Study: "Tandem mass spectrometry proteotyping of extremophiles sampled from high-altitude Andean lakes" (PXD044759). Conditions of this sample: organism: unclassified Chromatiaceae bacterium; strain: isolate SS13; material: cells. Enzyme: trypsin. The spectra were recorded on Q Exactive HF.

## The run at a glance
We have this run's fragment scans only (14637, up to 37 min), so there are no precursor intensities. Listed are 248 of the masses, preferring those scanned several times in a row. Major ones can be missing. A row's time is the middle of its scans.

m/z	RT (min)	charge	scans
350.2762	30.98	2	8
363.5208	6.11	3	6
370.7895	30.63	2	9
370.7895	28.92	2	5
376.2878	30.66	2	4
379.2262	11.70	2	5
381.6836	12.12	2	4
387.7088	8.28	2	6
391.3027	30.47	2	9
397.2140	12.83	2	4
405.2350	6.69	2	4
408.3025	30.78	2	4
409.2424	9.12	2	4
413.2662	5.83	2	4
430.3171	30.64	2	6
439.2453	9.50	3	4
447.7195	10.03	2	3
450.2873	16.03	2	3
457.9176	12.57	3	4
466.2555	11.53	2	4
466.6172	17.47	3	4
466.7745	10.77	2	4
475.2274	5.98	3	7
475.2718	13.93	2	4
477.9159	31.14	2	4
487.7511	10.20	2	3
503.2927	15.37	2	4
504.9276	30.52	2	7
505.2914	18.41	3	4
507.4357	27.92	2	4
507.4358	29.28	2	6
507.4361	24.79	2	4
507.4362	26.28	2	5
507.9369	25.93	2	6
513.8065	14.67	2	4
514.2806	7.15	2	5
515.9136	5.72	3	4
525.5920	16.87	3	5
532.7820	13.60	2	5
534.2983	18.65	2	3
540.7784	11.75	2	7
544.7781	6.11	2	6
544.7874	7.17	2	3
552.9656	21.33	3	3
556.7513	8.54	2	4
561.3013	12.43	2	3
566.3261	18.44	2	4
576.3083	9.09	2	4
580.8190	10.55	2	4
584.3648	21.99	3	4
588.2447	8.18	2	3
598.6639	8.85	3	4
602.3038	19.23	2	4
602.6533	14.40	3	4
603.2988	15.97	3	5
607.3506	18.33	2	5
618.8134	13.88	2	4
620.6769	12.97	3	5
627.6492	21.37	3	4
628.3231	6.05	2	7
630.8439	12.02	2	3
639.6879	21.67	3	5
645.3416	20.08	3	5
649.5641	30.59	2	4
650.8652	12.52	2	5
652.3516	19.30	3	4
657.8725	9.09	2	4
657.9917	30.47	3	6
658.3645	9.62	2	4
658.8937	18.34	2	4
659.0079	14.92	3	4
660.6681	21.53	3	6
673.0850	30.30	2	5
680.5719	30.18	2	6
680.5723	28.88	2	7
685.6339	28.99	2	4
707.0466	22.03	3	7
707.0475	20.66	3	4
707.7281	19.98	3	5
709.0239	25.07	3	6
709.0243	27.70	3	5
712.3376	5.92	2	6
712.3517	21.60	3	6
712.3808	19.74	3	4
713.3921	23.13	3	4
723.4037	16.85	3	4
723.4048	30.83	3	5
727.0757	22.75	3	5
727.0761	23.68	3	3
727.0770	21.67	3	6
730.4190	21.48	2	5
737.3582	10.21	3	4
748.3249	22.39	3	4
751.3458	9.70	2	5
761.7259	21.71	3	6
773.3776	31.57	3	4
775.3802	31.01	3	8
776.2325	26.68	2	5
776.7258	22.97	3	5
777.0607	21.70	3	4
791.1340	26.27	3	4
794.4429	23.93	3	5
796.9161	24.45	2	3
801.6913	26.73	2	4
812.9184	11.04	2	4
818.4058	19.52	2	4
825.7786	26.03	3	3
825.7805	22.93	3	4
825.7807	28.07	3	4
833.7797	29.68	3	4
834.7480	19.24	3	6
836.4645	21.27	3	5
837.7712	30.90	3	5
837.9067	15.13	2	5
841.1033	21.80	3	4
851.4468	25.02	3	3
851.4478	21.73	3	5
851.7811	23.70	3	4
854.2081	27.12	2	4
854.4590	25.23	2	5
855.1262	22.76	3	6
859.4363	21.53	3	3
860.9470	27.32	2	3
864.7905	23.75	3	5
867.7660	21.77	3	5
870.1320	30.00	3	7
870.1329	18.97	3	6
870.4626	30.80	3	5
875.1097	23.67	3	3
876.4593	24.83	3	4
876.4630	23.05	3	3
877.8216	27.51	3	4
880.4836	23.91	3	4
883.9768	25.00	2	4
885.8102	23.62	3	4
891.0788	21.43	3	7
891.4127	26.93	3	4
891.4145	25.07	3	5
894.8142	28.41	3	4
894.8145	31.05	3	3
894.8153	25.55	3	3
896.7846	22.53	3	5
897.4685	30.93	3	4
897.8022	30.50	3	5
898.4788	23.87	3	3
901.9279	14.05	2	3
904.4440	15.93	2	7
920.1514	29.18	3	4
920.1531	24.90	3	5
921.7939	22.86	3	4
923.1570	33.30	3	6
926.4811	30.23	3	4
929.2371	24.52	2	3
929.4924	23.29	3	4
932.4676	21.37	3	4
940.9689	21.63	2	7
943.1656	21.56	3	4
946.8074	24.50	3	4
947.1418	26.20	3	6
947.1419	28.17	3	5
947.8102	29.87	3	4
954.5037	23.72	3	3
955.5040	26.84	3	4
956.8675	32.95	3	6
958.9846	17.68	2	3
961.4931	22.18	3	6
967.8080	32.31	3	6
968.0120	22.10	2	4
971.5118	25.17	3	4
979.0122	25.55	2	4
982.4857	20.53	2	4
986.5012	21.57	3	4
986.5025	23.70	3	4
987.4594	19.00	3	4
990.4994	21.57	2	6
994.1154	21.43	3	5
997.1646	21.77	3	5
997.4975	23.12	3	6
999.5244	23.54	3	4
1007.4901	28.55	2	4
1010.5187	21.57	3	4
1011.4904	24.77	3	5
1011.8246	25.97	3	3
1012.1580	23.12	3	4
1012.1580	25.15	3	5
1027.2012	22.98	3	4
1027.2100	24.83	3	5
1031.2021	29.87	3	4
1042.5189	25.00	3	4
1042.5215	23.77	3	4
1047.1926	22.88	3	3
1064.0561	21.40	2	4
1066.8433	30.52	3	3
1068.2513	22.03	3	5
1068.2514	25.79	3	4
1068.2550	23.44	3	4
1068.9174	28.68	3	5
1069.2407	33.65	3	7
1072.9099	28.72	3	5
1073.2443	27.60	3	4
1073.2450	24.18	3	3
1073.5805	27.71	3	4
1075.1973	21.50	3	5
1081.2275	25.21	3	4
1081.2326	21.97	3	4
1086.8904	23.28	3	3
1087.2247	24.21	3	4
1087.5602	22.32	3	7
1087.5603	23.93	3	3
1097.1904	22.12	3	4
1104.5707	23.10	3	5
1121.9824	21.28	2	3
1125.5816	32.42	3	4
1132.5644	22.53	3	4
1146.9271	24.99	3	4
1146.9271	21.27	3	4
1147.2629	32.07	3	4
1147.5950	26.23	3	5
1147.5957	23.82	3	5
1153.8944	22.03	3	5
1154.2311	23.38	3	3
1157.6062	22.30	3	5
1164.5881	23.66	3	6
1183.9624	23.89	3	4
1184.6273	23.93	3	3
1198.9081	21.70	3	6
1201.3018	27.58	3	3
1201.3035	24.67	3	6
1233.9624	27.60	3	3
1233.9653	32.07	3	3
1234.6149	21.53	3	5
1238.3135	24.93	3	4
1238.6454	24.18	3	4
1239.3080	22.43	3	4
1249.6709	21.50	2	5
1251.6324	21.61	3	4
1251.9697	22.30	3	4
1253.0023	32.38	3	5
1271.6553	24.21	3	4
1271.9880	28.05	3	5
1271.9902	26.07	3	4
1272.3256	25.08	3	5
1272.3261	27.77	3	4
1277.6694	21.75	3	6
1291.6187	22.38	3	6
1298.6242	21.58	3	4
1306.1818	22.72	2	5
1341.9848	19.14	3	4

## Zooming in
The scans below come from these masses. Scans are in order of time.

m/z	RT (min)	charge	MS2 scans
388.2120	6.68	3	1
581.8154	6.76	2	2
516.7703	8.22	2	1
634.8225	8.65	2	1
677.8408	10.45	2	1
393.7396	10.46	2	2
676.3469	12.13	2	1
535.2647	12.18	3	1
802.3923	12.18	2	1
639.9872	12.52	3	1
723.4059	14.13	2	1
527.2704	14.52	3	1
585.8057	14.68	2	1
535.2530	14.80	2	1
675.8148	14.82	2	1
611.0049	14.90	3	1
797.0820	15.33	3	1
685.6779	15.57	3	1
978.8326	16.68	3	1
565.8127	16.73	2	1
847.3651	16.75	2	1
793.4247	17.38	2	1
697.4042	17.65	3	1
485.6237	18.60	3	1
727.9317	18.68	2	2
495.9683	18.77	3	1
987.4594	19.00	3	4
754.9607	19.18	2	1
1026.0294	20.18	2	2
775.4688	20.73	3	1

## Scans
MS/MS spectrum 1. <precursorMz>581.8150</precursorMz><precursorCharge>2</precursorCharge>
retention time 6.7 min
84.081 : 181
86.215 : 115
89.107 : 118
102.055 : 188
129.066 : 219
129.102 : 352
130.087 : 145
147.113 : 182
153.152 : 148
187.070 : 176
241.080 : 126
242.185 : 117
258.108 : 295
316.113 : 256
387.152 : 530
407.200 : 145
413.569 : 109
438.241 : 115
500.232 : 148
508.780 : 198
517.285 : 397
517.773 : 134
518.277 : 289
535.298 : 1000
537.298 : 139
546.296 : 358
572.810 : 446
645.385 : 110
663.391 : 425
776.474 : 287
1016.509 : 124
Interpreted peaks: 84.08 (K-NH3 immonium), 102.06 (E immonium), 129.07 (b2), 129.10 (y1-H2O), 130.09 (y1-NH3), 147.11 (y1), 187.07 (internal GE), 242.19 (internal LK), 258.11 (b3), 316.11 (internal GEE), 387.15 (b4), 438.24 (y4), 500.23 (b5), 508.78 (y9-H2O^2), 518.28 (y5-NH3), 535.30 (y5), 537.30 (y10-H2O^2), 546.30 (y10^2), 572.81 (prec-H2O^2), 663.39 (y6), 776.47 (y7), 1016.51 (b10)
Shortlist: {"AGEELKPGPHK": "secure"}

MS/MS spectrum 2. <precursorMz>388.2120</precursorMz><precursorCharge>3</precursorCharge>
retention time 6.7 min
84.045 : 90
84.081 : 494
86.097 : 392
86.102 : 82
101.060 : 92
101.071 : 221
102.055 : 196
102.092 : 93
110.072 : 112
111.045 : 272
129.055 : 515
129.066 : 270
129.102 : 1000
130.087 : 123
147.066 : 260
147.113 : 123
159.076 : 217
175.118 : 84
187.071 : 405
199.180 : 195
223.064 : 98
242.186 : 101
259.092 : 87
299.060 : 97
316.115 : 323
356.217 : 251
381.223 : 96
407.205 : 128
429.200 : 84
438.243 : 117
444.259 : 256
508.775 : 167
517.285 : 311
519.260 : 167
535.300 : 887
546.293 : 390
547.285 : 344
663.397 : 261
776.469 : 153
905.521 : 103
The same neutral mass as scan 1, at another charge and at about the same time. The peaks in common include scan 1's b2, y1, y4, y5, y6, y7 and y10^2.
Interpreted peaks: 84.05 (E-H2O immonium), 84.08 (K-NH3 immonium), 86.10 (L/I immonium), 101.07 (a2), 102.06 (E immonium), 110.07 (H immonium), 129.07 (b2), 129.10 (y1-H2O), 130.09 (y1-NH3), 147.11 (y1), 316.12 (internal GEE), 381.22 (y3), 429.20 (internal GEEL), 438.24 (y4), 444.26 (y8-H2O^2), 508.78 (y9-H2O^2), 535.30 (y5), 546.29 (y10^2), 663.40 (y6), 776.47 (y7), 905.52 (y8)
Shortlist: {"AGEELKPGPHK": "secure"}

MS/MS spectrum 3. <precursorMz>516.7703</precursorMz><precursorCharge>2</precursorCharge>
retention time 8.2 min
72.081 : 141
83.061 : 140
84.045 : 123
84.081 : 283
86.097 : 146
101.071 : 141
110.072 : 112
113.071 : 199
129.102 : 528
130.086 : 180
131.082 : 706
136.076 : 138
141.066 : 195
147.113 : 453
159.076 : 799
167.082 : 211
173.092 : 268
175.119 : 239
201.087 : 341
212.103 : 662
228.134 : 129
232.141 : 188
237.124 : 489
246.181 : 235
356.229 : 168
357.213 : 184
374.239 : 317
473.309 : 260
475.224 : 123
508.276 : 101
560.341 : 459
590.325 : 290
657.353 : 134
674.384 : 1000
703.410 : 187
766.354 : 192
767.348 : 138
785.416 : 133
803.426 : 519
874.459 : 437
Interpreted peaks: 72.08 (V immonium), 84.05 (E-H2O immonium), 84.08 (K-NH3 immonium), 101.07 (Q immonium), 129.10 (y1-H2O), 130.09 (y1-NH3), 131.08 (a2), 141.07 (b2-H2O), 147.11 (y1), 159.08 (b2), 173.09 (internal AE-CO), 201.09 (internal AE), 212.10 (b3-H2O), 228.13 (internal VQ), 246.18 (y2), 356.23 (y3-H2O), 357.21 (y3-NH3), 374.24 (y3), 473.31 (y4), 560.34 (y5), 657.35 (y6-NH3), 674.38 (y6), 785.42 (y7-H2O), 803.43 (y7), 874.46 (y8)
Shortlist: {"ASAENSVQVK": "secure"}

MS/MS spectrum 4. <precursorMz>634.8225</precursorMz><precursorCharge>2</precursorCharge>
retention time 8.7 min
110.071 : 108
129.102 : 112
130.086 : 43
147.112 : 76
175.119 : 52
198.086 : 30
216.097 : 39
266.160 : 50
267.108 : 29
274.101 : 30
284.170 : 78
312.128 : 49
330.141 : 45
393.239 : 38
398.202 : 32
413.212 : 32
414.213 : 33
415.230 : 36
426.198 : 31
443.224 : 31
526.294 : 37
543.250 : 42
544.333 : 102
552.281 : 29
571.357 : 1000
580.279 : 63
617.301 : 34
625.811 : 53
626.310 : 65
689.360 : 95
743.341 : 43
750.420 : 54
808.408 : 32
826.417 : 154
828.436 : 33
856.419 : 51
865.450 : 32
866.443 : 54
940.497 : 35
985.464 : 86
Interpreted peaks: 110.07 (H immonium), 129.10 (y1-H2O), 130.09 (y1-NH3), 147.11 (y1), 198.09 (b3-H2O), 216.10 (b3), 266.16 (y2-H2O), 267.11 (internal EH), 284.17 (y2), 312.13 (b4-H2O), 330.14 (b4), 413.21 (y3), 414.21 (internal IHY), 415.23 (a5), 426.20 (b5-NH3), 443.22 (b5), 526.29 (y4), 543.25 (internal HYLE), 552.28 (a6), 580.28 (b6), 625.81 (prec-H2O^2), 626.31 (prec-NH3^2), 689.36 (y5), 743.34 (b7), 808.41 (y6-H2O), 826.42 (y6), 828.44 (a8), 856.42 (b8), 985.46 (b9)
Shortlist: {"GGTNIHYLEHK": "secure"}

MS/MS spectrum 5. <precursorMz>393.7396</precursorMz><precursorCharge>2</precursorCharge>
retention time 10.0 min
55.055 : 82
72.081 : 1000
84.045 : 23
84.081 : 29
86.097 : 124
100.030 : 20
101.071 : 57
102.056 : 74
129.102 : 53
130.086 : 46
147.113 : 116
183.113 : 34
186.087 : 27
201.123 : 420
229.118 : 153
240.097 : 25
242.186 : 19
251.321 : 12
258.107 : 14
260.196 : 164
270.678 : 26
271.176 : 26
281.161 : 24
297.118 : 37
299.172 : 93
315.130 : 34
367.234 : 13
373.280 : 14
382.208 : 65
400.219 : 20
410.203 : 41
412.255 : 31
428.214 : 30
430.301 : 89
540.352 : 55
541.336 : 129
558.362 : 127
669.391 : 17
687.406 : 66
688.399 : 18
Interpreted peaks: 72.08 (V immonium), 84.05 (E-H2O immonium), 84.08 (K-NH3 immonium), 86.10 (L/I immonium), 101.07 (Q immonium), 102.06 (E immonium), 129.10 (y1-H2O), 130.09 (y1-NH3), 147.11 (y1), 186.09 (internal QG), 201.12 (a2), 229.12 (b2), 240.10 (internal EQ-H2O), 242.19 (y2-H2O), 258.11 (internal EQ), 260.20 (y2), 297.12 (internal EQG-H2O), 299.17 (internal QGI), 315.13 (internal EQG), 373.28 (y3), 412.26 (internal QGII), 428.21 (internal EQGI), 430.30 (y4), 541.34 (y5-NH3), 558.36 (y5), 669.39 (y6-H2O), 687.41 (y6)
Shortlist: {"VEQGIIK": "secure"}

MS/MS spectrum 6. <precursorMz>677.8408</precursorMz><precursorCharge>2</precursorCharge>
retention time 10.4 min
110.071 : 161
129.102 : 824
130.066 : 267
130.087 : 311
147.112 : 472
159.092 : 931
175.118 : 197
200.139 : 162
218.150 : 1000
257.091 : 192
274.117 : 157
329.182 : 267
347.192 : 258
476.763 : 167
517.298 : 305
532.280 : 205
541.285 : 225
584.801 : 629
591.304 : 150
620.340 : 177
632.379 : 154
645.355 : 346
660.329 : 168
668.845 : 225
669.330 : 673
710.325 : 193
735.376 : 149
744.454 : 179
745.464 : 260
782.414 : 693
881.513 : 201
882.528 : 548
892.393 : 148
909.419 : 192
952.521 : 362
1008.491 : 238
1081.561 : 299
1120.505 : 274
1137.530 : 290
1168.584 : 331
Interpreted peaks: 110.07 (H immonium), 129.10 (y1-H2O), 130.09 (y1-NH3), 147.11 (y1), 159.09 (W immonium), 200.14 (y2-H2O), 218.15 (y2), 274.12 (b2), 329.18 (y3-H2O), 347.19 (y3), 476.76 (y9^2), 517.30 (y5), 532.28 (y10-H2O^2), 541.29 (y10^2), 584.80 (y11^2), 645.36 (y6), 669.33 (prec-NH3^2), 710.33 (b6), 782.41 (y7), 892.39 (b8-NH3), 909.42 (b8), 952.52 (y9), 1008.49 (b9), 1081.56 (y10), 1120.51 (b10-NH3), 1137.53 (b10), 1168.58 (y11)
Shortlist: {"WSEGLHQAVEAK": "secure"}

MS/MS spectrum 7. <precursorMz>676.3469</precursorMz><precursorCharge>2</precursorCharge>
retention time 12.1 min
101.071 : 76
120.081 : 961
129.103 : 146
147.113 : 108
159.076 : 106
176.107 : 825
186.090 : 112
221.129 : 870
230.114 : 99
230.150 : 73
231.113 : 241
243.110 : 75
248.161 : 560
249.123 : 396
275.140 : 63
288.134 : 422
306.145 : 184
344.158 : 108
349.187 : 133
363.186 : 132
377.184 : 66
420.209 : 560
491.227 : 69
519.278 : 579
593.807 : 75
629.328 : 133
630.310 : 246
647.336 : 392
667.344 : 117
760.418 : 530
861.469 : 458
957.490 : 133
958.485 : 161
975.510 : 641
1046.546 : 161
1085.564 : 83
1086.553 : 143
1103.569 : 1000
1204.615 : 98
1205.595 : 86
Interpreted peaks: 101.07 (Q immonium), 120.08 (F immonium), 129.10 (y1-H2O), 147.11 (y1), 159.08 (internal TG), 221.13 (a2), 230.11 (internal TGA), 230.15 (y2-H2O), 231.11 (b2-H2O), 243.11 (internal GAN), 248.16 (y2), 249.12 (b2), 288.13 (b3-H2O), 306.15 (b3), 344.16 (internal TGAN), 349.19 (a4), 363.19 (y3), 377.18 (b4), 420.21 (y4), 491.23 (b5), 519.28 (y5), 593.81 (y12-H2O^2), 629.33 (y6-H2O), 630.31 (y6-NH3), 647.34 (y6), 667.34 (prec-H2O^2), 760.42 (y7), 861.47 (y8), 957.49 (y9-H2O), 958.49 (y9-NH3), 975.51 (y9), 1046.55 (y10), 1085.56 (y11-H2O), 1086.55 (y11-NH3), 1103.57 (y11), 1204.62 (y12)
Shortlist: {"FTGANTLQVGDTK": "secure"}

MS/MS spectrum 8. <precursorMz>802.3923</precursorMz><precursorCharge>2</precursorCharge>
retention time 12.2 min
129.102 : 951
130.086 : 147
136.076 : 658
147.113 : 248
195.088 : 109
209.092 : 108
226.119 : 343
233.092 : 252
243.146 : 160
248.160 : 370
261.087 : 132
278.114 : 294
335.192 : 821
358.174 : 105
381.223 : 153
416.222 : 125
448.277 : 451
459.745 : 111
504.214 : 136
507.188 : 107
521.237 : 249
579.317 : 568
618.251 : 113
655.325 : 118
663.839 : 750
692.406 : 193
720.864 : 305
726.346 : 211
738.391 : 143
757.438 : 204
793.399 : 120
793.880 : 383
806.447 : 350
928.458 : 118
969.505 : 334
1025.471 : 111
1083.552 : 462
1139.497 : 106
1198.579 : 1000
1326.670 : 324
Interpreted peaks: 129.10 (y1-H2O), 130.09 (y1-NH3), 136.08 (Y immonium), 147.11 (y1), 243.15 (internal NK), 248.16 (y2), 261.09 (b2-NH3), 278.11 (b2), 335.19 (y3), 358.17 (internal NKD), 448.28 (y4), 504.21 (b4-NH3), 521.24 (b4), 579.32 (y5), 618.25 (b5-NH3), 655.33 (y11-NH3^2), 663.84 (y11^2), 692.41 (y6), 720.86 (y12^2), 793.88 (prec-NH3^2), 806.45 (y7), 969.51 (y8), 1025.47 (b8), 1083.55 (y9), 1198.58 (y10), 1326.67 (y11)
Shortlist: {"YNKDNYNIMLSTK": "secure"}

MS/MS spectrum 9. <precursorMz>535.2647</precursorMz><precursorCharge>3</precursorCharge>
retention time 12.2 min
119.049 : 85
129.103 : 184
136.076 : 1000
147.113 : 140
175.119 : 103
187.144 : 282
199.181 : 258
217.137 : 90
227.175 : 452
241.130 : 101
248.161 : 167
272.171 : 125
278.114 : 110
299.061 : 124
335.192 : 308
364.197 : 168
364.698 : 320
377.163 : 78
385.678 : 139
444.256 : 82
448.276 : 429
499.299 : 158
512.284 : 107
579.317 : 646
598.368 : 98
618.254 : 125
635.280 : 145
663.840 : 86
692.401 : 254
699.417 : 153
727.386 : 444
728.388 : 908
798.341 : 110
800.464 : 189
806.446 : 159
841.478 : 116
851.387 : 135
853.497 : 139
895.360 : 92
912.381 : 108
The same neutral mass as scan 8, at another charge and at about the same time. Shared peaks include scan 8's y1, y2, y3, y4, y5, y6, y7 and y11^2.
Interpreted peaks: 129.10 (y1-H2O), 136.08 (Y immonium), 147.11 (y1), 248.16 (y2), 278.11 (b2), 335.19 (y3), 448.28 (y4), 579.32 (y5), 618.25 (b5-NH3), 635.28 (b5), 663.84 (y11^2), 692.40 (y6), 798.34 (b6), 806.45 (y7), 895.36 (b7-NH3), 912.38 (b7)
Shortlist: {"YNKDNYNIMLSTK": "secure"}

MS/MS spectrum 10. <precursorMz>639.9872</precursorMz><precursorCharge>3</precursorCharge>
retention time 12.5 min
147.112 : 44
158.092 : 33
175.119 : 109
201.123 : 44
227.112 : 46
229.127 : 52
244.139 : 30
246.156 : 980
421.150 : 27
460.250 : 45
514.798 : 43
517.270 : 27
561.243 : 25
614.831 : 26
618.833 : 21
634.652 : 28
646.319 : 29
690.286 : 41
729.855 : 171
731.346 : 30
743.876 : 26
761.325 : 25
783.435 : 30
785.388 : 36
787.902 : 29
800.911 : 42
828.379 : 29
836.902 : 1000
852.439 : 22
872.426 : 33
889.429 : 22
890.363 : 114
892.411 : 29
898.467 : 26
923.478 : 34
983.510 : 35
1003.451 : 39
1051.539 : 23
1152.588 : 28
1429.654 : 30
Interpreted peaks: 158.09 (y1-NH3), 175.12 (y1), 227.11 (b2-NH3), 229.13 (y2-NH3), 244.14 (b2), 246.16 (y2), 460.25 (y4), 514.80 (y9^2), 561.24 (b5), 614.83 (y11^2), 646.32 (y6), 690.29 (b6), 729.86 (b13^2), 743.88 (y13^2), 761.33 (b7), 785.39 (y7-NH3), 828.38 (b15-NH3^2), 836.90 (b15^2), 872.43 (b16^2), 890.36 (b8), 898.47 (y8-NH3), 1003.45 (b9)
Shortlist: {"SRGMEEAEIIRADVDAR": "secure"}

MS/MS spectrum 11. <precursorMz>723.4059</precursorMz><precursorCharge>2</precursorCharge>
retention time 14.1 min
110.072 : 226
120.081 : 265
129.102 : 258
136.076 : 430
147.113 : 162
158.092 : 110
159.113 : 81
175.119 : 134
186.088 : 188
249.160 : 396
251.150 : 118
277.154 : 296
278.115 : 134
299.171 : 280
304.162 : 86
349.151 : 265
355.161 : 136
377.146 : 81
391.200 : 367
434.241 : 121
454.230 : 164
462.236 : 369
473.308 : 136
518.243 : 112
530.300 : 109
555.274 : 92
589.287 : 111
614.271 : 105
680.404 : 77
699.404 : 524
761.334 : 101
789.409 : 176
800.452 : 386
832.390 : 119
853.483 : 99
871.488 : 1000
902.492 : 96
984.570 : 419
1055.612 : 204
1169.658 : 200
Interpreted peaks: 129.10 (y1-H2O), 136.08 (Y immonium), 147.11 (y1), 158.09 (internal NA-CO), 186.09 (internal NA), 249.16 (a2), 277.15 (b2), 278.12 (internal YN), 299.17 (internal NAI), 349.15 (internal YNA), 355.16 (internal PEQ), 391.20 (b3), 434.24 (a4), 454.23 (internal PEQV), 462.24 (b4), 473.31 (y4), 699.40 (y6), 800.45 (y7), 853.48 (y8-H2O), 871.49 (y8), 984.57 (y9), 1055.61 (y10), 1169.66 (y11)
Shortlist: {"IYNAIATPEQVVK": "secure"}

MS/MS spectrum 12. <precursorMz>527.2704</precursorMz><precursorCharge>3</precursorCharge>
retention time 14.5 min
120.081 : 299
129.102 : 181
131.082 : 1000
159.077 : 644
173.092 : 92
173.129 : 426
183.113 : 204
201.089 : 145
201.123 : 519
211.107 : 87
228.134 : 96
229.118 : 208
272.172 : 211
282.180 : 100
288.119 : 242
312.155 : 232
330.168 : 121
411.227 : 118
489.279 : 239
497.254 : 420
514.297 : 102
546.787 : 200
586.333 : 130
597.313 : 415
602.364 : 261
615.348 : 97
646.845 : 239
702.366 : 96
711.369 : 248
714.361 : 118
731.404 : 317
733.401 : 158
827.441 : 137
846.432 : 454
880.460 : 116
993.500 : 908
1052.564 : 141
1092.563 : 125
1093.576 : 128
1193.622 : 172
Interpreted peaks: 120.08 (F immonium), 129.10 (y1-H2O), 131.08 (a2), 159.08 (b2), 173.09 (internal AE-CO), 173.13 (internal VT-CO), 183.11 (internal VT-H2O), 201.09 (internal AE), 201.12 (internal VT), 211.11 (internal EV-H2O), 229.12 (internal EV), 288.12 (b3), 312.16 (internal EVT-H2O), 330.17 (internal EVT), 489.28 (y4), 497.25 (y8^2), 546.79 (y9^2), 597.31 (y10^2), 602.36 (y5), 646.85 (y11^2), 702.37 (y12-H2O^2), 711.37 (y12^2), 731.40 (y6), 846.43 (y7), 993.50 (y8), 1092.56 (y9), 1093.58 (y9+i), 1193.62 (y10)
Shortlist: {"SAEVTVFDELGREK": "secure"}

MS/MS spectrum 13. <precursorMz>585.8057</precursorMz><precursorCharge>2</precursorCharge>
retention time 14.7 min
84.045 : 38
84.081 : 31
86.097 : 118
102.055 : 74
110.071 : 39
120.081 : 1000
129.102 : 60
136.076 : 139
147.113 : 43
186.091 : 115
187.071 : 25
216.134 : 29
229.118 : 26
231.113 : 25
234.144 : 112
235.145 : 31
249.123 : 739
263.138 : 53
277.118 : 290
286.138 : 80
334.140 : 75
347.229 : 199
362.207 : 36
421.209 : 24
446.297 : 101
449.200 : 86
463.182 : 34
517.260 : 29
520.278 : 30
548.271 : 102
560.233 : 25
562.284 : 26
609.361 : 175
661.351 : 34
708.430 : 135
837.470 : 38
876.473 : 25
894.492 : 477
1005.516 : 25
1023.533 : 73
Interpreted peaks: 84.05 (E-H2O immonium), 84.08 (K-NH3 immonium), 86.10 (L/I immonium), 102.06 (E immonium), 120.08 (F immonium), 129.10 (y1-H2O), 136.08 (Y immonium), 147.11 (y1), 187.07 (internal EG), 216.13 (y2-H2O), 229.12 (internal EV), 234.14 (y2), 235.15 (internal VY-CO), 249.12 (a2), 263.14 (internal VY), 277.12 (b2), 286.14 (internal GEV), 334.14 (b3), 347.23 (y3), 362.21 (internal VYV), 446.30 (y4), 449.20 (internal GEVY), 463.18 (b4), 609.36 (y5), 708.43 (y6), 837.47 (y7), 894.49 (y8), 1005.52 (y9-H2O), 1023.53 (y9)
Shortlist: {"FEGEVYVLSK": "secure"}

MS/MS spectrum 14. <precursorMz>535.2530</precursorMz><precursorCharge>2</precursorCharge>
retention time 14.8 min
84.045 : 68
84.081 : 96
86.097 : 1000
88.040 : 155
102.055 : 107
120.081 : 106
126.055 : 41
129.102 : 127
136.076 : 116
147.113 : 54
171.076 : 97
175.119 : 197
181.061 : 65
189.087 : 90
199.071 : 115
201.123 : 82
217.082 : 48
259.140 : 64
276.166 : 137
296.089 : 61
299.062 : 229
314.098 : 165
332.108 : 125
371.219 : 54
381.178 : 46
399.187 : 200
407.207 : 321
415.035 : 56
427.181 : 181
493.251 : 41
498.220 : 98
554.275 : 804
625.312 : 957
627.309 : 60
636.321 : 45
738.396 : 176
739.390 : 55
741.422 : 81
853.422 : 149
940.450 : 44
Interpreted peaks: 84.05 (E-H2O immonium), 86.10 (L/I immonium), 88.04 (D immonium), 102.06 (a1), 120.08 (F immonium), 175.12 (y1), 189.09 (a2), 199.07 (b2-H2O), 217.08 (b2), 259.14 (y2-NH3), 276.17 (y2), 314.10 (b3-H2O), 332.11 (b3), 407.21 (y3), 427.18 (b4-H2O), 498.22 (b5-H2O), 554.28 (y4), 625.31 (y5), 738.40 (y6), 853.42 (y7), 940.45 (y8)
Shortlist: {"ESDLAFMTR": "secure"}

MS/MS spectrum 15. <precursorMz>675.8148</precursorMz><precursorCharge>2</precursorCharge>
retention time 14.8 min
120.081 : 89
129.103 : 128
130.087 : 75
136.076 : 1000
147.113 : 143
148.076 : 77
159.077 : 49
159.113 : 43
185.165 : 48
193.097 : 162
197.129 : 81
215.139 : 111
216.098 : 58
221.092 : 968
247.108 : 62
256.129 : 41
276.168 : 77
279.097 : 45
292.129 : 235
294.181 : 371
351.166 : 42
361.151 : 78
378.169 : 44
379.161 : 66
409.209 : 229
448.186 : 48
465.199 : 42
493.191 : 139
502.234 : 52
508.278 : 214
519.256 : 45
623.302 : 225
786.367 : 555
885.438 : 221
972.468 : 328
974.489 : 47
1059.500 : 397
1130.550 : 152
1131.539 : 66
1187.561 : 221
Interpreted peaks: 120.08 (F immonium), 129.10 (y1-H2O), 130.09 (y1-NH3), 136.08 (Y immonium), 147.11 (y1), 159.08 (internal AS), 193.10 (a2), 216.10 (internal GAS), 221.09 (b2), 276.17 (y2-H2O), 279.10 (internal YD), 292.13 (b3), 294.18 (y2), 351.17 (a4), 361.15 (b4-H2O), 378.17 (internal VYD), 379.16 (b4), 409.21 (y3), 448.19 (b5-H2O), 465.20 (internal SVYD), 493.19 (internal YDVD), 508.28 (y4), 623.30 (y5), 786.37 (y6), 885.44 (y7), 972.47 (y8), 1059.50 (y9), 1187.56 (y11)
Shortlist: {"YGASSVYDVDFK": "secure"}

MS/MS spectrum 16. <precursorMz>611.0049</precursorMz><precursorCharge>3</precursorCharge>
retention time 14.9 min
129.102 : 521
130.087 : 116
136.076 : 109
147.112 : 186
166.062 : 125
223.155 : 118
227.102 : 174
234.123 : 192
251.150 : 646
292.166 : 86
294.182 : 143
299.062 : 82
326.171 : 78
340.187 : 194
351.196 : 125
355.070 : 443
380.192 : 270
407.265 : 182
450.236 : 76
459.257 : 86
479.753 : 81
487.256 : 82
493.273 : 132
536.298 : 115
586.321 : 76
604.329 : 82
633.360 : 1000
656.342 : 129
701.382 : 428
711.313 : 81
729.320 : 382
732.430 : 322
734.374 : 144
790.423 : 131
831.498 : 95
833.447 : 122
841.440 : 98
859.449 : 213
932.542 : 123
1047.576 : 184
Interpreted peaks: 129.10 (y1-H2O), 130.09 (y1-NH3), 136.08 (Y immonium), 147.11 (y1), 223.16 (a2), 227.10 (internal PE), 251.15 (b2), 292.17 (internal YK), 294.18 (y2), 326.17 (internal VPE), 340.19 (internal PEL), 380.19 (b3), 407.27 (y3), 450.24 (b7^2), 487.26 (internal PELF), 493.27 (b4), 536.30 (y4), 633.36 (y5), 656.34 (b5), 732.43 (y6), 831.50 (y7), 859.45 (y14^2), 932.54 (y8), 1047.58 (y9)
Shortlist: {"LHEIYKDTVVPELFK": "secure"}

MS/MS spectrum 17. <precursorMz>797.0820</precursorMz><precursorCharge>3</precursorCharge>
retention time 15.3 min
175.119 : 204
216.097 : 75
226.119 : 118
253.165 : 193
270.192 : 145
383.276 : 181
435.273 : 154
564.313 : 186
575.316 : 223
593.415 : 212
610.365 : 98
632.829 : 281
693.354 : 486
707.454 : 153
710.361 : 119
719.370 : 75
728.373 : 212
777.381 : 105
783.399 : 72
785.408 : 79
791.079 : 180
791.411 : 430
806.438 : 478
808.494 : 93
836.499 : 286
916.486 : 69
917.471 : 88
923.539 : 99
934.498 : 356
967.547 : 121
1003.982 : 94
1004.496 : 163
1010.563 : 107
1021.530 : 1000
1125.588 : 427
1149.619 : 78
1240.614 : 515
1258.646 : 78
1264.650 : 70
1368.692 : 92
Interpreted peaks: 175.12 (y1), 216.10 (internal SQ), 253.17 (b2-NH3), 270.19 (b2), 383.28 (b3), 435.27 (y3), 564.31 (y4), 575.32 (y9^2), 593.42 (b5), 632.83 (y10^2), 693.35 (y5), 707.45 (b6), 719.37 (b13-H2O^2), 728.37 (b13^2), 777.38 (y13^2), 783.40 (b14-H2O^2), 791.08 (prec-H2O^3), 791.41 (prec-NH3^3), 806.44 (y6), 836.50 (b7), 916.49 (y7-H2O), 917.47 (y7-NH3), 934.50 (y7), 1003.98 (y17^2), 1004.50 (y8-NH3), 1010.56 (b9), 1021.53 (y8), 1125.59 (b10), 1149.62 (y9), 1240.61 (b11), 1264.65 (y10)
Shortlist: {"IRIPINESSDDKSQIEEFIR": "secure"}

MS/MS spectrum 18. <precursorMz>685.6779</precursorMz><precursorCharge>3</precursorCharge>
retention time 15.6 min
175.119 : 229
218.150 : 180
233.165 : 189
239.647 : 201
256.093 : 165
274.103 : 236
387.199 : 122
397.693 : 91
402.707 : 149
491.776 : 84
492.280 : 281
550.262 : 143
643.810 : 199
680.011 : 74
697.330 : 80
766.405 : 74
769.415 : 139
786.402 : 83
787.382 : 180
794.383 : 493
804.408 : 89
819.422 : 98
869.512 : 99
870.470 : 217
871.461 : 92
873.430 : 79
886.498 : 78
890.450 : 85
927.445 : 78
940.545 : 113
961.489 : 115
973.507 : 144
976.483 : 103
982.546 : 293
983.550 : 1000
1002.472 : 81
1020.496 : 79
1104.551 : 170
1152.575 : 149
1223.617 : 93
Interpreted peaks: 175.12 (y1), 239.65 (y3^2), 402.71 (y6^2), 643.81 (y10^2), 680.01 (prec-NH3^3), 769.42 (b7), 786.40 (y6-H2O), 787.38 (y6-NH3), 804.41 (y6), 927.45 (y15-NH3^2), 973.51 (b9), 1104.55 (b10)
Shortlist: {"LAALREDGFMFPNDFRR": "probable"}

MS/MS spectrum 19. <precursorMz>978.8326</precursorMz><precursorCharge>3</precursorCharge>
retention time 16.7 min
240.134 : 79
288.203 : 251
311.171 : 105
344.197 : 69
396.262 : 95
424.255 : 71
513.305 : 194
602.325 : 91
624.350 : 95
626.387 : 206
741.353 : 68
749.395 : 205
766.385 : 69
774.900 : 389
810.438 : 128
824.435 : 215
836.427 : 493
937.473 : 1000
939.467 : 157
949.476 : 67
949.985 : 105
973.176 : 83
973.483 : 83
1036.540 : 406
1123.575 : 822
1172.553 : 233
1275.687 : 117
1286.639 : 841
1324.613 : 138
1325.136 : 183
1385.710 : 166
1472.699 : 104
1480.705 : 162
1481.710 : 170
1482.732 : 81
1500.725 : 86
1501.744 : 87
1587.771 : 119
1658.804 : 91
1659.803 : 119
Interpreted peaks: 513.31 (b5), 602.33 (y5), 626.39 (b6), 749.40 (y6), 766.39 (b15-NH3^2), 774.90 (b15^2), 824.44 (b16^2), 836.43 (y7), 937.47 (y8), 949.48 (b18^2), 949.99 (b18^2+i), 1036.54 (y9), 1123.58 (y10), 1275.69 (b12), 1286.64 (y11), 1385.71 (y12), 1482.73 (y13-H2O), 1500.73 (y13), 1587.77 (y14), 1658.80 (y15), 1659.80 (y15+i)
Shortlist: {"KAAEILSKDYGVASDVYSVTSFNELAR at M+1": "secure"}

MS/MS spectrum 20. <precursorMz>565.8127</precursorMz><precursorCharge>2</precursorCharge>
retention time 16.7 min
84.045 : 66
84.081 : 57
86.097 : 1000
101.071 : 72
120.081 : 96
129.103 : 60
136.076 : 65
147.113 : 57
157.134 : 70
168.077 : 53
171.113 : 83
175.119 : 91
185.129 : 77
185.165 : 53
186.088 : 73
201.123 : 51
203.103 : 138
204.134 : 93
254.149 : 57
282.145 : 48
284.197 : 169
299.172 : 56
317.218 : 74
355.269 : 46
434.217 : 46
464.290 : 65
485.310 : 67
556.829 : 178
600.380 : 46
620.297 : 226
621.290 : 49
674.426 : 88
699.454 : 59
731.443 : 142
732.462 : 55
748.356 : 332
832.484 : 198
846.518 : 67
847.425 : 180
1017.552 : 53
Interpreted peaks: 84.05 (Q-NH3 immonium), 86.10 (L/I immonium), 101.07 (Q immonium), 171.11 (b2), 175.12 (y1), 284.20 (b3), 434.22 (y3), 620.30 (y4), 748.36 (y5), 847.43 (y6)
Shortlist: {"LGLVQWQMR": "secure"}

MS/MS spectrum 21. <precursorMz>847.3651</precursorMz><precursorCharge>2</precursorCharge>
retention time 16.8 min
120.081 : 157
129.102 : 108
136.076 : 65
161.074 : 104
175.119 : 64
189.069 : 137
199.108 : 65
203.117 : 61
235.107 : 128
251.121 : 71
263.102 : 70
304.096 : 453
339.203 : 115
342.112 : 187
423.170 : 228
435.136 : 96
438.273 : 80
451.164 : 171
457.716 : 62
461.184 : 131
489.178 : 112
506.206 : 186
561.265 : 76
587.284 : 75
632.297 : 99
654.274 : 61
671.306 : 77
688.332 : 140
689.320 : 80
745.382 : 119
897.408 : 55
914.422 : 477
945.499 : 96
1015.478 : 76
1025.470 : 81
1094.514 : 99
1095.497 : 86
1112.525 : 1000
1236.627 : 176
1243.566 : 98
Interpreted peaks: 120.08 (F immonium), 129.10 (y1-H2O), 136.08 (Y immonium), 161.07 (a2), 189.07 (b2), 199.11 (internal PT), 235.11 (internal DF-CO), 263.10 (internal DF), 304.10 (b3), 423.17 (a4), 451.16 (b4), 457.72 (y7^2), 587.28 (y4), 654.27 (internal PETYY), 671.31 (y5-NH3), 688.33 (y5), 914.42 (y7), 1015.48 (y8), 1094.51 (y9-H2O), 1095.50 (y9-NH3), 1112.53 (y9), 1243.57 (y10)
Shortlist: {"GMDFMPTPETYYNK": "secure"}

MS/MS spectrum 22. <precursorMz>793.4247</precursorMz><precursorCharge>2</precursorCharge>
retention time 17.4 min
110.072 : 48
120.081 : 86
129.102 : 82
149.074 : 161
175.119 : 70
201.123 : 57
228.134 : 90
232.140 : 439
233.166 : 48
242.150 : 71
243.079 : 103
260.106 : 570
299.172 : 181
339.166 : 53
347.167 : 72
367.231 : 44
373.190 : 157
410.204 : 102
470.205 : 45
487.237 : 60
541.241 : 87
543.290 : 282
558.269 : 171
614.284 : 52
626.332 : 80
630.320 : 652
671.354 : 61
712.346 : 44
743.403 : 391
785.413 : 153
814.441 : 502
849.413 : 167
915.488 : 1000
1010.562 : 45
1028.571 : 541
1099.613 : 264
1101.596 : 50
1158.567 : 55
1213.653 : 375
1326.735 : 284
Interpreted peaks: 175.12 (y1), 201.12 (internal IS), 228.13 (internal LN), 232.14 (y2), 242.15 (internal QL), 243.08 (b2-NH3), 260.11 (b2), 299.17 (internal LNA), 347.17 (y3), 373.19 (b3), 470.21 (b4-NH3), 487.24 (b4), 541.24 (b5-NH3), 543.29 (y5), 558.27 (b5), 630.32 (y6), 671.35 (b6), 743.40 (y7), 814.44 (y8), 915.49 (y9), 1010.56 (y10-H2O), 1028.57 (y10), 1099.61 (y11), 1213.65 (y12), 1326.74 (y13)
Shortlist: {"MQLNALTAISPVDGR": "secure"}

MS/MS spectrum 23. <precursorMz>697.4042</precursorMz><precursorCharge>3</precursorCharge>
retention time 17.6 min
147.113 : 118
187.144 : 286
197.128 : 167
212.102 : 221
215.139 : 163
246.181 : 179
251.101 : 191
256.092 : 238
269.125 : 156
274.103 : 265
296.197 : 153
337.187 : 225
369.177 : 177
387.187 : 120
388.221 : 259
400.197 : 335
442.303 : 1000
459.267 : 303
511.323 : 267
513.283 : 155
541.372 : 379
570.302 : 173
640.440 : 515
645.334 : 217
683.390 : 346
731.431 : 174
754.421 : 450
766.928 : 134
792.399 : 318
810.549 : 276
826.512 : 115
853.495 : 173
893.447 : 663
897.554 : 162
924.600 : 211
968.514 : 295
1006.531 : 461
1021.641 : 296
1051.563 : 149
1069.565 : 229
Interpreted peaks: 147.11 (y1), 197.13 (internal VP), 212.10 (internal PN), 246.18 (y2), 269.13 (internal PNG), 296.20 (internal VVP), 387.19 (internal AVDT), 400.20 (b3), 442.30 (y4), 511.32 (y10^2), 513.28 (b4), 541.37 (y5), 570.30 (b5), 640.44 (y6), 683.39 (b6), 754.42 (b7), 810.55 (y8), 853.50 (b8), 924.60 (y9), 968.51 (b9), 1021.64 (y10), 1051.56 (b10-H2O), 1069.57 (b10)
Shortlist: {"YVHLGIAVDTPNGLVVPVVK": "secure"}

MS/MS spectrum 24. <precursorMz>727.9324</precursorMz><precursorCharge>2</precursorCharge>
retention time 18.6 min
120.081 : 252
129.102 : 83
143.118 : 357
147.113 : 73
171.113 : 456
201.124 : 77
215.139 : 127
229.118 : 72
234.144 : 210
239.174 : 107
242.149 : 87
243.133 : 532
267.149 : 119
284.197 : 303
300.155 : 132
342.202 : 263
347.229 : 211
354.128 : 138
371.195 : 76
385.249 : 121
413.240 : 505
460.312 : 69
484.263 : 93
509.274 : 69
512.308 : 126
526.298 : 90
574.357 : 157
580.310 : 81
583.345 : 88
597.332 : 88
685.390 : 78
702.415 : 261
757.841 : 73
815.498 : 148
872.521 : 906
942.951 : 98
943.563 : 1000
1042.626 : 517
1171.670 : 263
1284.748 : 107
Interpreted peaks: 129.10 (y1-H2O), 143.12 (a2), 147.11 (y1), 171.11 (b2), 201.12 (internal LS), 215.14 (internal LE-CO), 229.12 (internal EV), 234.14 (y2), 242.15 (internal IQ), 243.13 (internal LE), 284.20 (b3), 300.16 (internal EVA), 342.20 (internal VLE), 347.23 (y3), 413.24 (b4), 460.31 (y4), 512.31 (b5), 574.36 (y5), 583.35 (b6), 685.39 (y6-NH3), 702.42 (y6), 815.50 (y7), 872.52 (y8), 943.56 (y9), 1042.63 (y10), 1171.67 (y11), 1284.75 (y12)
Shortlist: {"AVLEVAGIQNILSK": "secure"}

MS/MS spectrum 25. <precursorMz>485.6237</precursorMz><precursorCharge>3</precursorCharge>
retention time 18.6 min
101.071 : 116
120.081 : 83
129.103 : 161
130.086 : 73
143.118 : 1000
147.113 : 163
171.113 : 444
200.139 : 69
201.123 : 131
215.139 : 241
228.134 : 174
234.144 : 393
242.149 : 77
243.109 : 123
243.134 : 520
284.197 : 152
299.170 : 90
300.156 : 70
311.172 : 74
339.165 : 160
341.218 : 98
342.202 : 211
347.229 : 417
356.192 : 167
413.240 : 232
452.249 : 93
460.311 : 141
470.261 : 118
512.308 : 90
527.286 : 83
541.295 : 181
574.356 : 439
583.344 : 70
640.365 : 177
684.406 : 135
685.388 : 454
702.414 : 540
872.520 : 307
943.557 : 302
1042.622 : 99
Same neutral mass as scan 24, in a different charge state and at about the same time. Recurring here: that scan's y2, y3, y4, y5, y6, y8, y9 and y10.
Interpreted peaks: 101.07 (Q immonium), 129.10 (y1-H2O), 130.09 (y1-NH3), 143.12 (a2), 147.11 (y1), 171.11 (b2), 200.14 (internal NI-CO), 201.12 (internal LS), 215.14 (internal LE-CO), 228.13 (internal NI), 234.14 (y2), 242.15 (internal IQ), 243.11 (internal QN), 243.13 (internal LE), 284.20 (b3), 299.17 (internal GIQ), 300.16 (internal EVA), 341.22 (internal NIL), 342.20 (internal VLE), 347.23 (y3), 356.19 (internal IQN), 413.24 (b4), 460.31 (y4), 512.31 (b5), 574.36 (y5), 583.34 (b6), 640.37 (b7), 684.41 (y6-H2O), 685.39 (y6-NH3), 702.41 (y6), 872.52 (y8), 943.56 (y9), 1042.62 (y10)
Shortlist: {"AVLEVAGIQNILSK": "secure"}

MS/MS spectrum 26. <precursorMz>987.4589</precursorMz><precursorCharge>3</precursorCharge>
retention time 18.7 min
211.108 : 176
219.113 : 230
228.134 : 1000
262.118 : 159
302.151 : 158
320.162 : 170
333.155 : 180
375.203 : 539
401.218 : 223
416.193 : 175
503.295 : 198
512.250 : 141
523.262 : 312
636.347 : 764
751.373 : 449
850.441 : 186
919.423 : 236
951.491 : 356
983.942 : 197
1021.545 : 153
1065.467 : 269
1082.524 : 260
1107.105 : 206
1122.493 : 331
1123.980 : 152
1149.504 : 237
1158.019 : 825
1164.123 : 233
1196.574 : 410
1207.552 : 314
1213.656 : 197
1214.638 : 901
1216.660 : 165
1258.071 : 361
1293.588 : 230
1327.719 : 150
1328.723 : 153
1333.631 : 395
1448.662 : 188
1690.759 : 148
Interpreted peaks: none
Shortlist: no confident match

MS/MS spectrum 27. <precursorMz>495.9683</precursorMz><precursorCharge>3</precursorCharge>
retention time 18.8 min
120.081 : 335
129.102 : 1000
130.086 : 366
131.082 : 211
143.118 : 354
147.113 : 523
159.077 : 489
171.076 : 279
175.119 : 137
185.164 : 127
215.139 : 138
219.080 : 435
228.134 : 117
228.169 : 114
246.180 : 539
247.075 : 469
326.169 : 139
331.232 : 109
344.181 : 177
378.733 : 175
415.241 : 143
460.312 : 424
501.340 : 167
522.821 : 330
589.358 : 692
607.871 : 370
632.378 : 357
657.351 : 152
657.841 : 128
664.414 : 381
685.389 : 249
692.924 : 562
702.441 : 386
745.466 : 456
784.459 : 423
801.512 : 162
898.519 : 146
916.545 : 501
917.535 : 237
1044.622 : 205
Interpreted peaks: 129.10 (y1-H2O), 130.09 (y1-NH3), 131.08 (a2), 147.11 (y1), 159.08 (b2), 215.14 (internal TI), 228.13 (internal GLG), 228.17 (y2-H2O), 246.18 (y2), 326.17 (internal LET-H2O), 344.18 (internal LET), 460.31 (y4), 522.82 (y9^2), 589.36 (y5), 607.87 (y11^2), 664.41 (y12^2), 685.39 (b7), 692.92 (y13^2), 702.44 (y6), 784.46 (b8), 801.51 (y7), 898.52 (y8-H2O), 916.55 (y8), 1044.62 (y9)
Shortlist: {"TGLGIKDVLETIVK": "secure"}

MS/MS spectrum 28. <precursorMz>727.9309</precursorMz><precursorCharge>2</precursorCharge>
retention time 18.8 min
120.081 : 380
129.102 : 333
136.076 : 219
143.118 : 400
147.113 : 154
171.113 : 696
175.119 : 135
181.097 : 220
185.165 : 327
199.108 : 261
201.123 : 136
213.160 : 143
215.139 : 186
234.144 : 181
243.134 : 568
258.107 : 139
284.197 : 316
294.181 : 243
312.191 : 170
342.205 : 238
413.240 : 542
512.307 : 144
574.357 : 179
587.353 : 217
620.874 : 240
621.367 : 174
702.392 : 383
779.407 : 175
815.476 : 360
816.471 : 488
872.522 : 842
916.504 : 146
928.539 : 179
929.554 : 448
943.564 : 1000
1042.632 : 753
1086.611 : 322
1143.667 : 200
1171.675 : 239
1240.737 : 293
Same neutral mass as scan 25, in a different charge state and at about the same time. Shared peaks include scan 25's b4, b5, y1, y2, y5, y8, y9 and y10.
Interpreted peaks: 129.10 (y1-H2O), 143.12 (a2), 147.11 (y1), 171.11 (b2), 185.17 (internal VL-CO), 201.12 (internal LS), 213.16 (internal VL), 215.14 (internal LE-CO), 234.14 (y2), 243.13 (internal LE), 284.20 (b3), 342.21 (internal VLE), 413.24 (b4), 512.31 (b5), 574.36 (y5), 872.52 (y8), 943.56 (y9), 1042.63 (y10), 1171.68 (y11)
Shortlist: {"AVLEVAGIQNILSK": "secure"}

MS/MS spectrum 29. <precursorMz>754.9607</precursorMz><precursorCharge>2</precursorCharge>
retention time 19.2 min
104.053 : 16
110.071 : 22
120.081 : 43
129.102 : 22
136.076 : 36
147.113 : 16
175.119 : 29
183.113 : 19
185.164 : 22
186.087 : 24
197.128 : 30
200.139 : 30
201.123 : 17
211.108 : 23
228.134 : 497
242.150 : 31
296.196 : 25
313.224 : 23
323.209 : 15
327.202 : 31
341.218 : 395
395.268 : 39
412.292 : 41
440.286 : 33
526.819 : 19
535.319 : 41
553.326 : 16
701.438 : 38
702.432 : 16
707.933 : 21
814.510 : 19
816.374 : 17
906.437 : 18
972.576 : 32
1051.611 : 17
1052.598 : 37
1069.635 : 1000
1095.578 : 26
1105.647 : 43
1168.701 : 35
Interpreted peaks: 175.12 (y1), 197.13 (internal VP), 200.14 (a2), 211.11 (b2-NH3), 228.13 (b2), 242.15 (internal QL), 313.22 (a3), 323.21 (b3-H2O), 327.20 (internal NLV), 341.22 (b3), 412.29 (a4), 440.29 (b4), 535.32 (y10^2), 814.51 (y7), 972.58 (y9), 1052.60 (y10-NH3), 1069.64 (y10), 1168.70 (y11)
Shortlist: {"LNLVPGTLTLAQLR": "secure"}

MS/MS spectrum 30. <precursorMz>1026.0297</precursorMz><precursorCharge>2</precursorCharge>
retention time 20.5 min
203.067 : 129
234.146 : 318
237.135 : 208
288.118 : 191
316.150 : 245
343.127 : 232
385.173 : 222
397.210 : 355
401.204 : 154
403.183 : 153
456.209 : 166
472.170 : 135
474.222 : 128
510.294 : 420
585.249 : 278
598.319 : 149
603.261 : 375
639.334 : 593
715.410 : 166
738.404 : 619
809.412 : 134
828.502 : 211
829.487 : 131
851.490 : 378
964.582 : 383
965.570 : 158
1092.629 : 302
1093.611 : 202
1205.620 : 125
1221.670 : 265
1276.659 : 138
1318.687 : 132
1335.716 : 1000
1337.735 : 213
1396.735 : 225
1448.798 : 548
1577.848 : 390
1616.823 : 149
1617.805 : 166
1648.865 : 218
Interpreted peaks: 203.07 (b2), 234.15 (y2), 288.12 (internal SAE), 316.15 (b3), 385.17 (b4-H2O), 397.21 (y3), 401.20 (internal LSAE), 403.18 (b4), 456.21 (b5-H2O), 474.22 (b5), 510.29 (y4), 585.25 (b6-H2O), 603.26 (b6), 639.33 (y5), 738.40 (y6), 851.49 (y7), 964.58 (y8), 1092.63 (y9), 1221.67 (y10), 1318.69 (y11-NH3), 1335.72 (y11), 1448.80 (y12), 1577.85 (y13), 1648.87 (y14)
Shortlist: {"SDLSAEINEQLIVELYSK": "secure"}

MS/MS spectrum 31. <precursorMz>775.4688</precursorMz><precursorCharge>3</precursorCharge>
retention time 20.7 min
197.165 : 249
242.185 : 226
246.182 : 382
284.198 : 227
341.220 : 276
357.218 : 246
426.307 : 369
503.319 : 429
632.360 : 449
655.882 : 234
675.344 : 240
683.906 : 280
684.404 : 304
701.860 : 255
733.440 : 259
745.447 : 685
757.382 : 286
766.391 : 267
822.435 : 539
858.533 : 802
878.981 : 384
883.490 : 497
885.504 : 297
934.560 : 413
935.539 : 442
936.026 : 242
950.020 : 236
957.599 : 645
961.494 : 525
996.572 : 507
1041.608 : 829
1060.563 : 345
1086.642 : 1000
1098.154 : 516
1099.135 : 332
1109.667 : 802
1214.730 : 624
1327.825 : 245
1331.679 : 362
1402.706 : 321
Interpreted peaks: 242.19 (b2), 246.18 (y2), 284.20 (internal VIA), 357.22 (b3), 503.32 (y5), 632.36 (y6), 683.91 (b12^2), 684.40 (b12^2+i), 733.44 (b13^2), 745.45 (y7), 858.53 (y8), 883.49 (b8), 934.56 (y17^2), 957.60 (y9), 996.57 (b9), 1041.61 (y19^2), 1086.64 (y10), 1098.15 (y20^2), 1109.67 (b10), 1214.73 (y11), 1327.83 (y12)
Shortlist: {"KLDVIANELLKEVILETGVVK at M+1": "secure"}

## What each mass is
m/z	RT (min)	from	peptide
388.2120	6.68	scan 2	AGEELKPGPHK
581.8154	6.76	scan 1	AGEELKPGPHK
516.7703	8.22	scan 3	ASAENSVQVK
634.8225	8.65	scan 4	GGTNIHYLEHK
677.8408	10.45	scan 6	WSEGLHQAVEAK
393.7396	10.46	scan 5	VEQGIIK
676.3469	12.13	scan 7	FTGANTLQVGDTK
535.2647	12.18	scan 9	YNKDNYNIMLSTK
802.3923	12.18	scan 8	YNKDNYNIMLSTK
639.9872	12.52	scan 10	SRGMEEAEIIRADVDAR
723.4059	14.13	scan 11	IYNAIATPEQVVK
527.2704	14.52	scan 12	SAEVTVFDELGREK
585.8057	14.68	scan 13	FEGEVYVLSK
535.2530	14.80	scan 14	ESDLAFMTR
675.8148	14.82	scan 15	YGASSVYDVDFK
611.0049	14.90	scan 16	LHEIYKDTVVPELFK
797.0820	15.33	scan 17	IRIPINESSDDKSQIEEFIR
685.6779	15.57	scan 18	LAALREDGFMFPNDFRR
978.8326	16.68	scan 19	KAAEILSKDYGVASDVYSVTSFNELAR at M+1
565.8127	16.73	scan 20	LGLVQWQMR
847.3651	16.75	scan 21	GMDFMPTPETYYNK
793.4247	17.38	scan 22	MQLNALTAISPVDGR
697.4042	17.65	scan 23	YVHLGIAVDTPNGLVVPVVK
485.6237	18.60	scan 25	AVLEVAGIQNILSK
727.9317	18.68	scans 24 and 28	AVLEVAGIQNILSK
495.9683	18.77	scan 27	TGLGIKDVLETIVK
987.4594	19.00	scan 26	not assigned
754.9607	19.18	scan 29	LNLVPGTLTLAQLR
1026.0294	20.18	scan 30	SDLSAEINEQLIVELYSK
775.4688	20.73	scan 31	KLDVIANELLKEVILETGVVK at M+1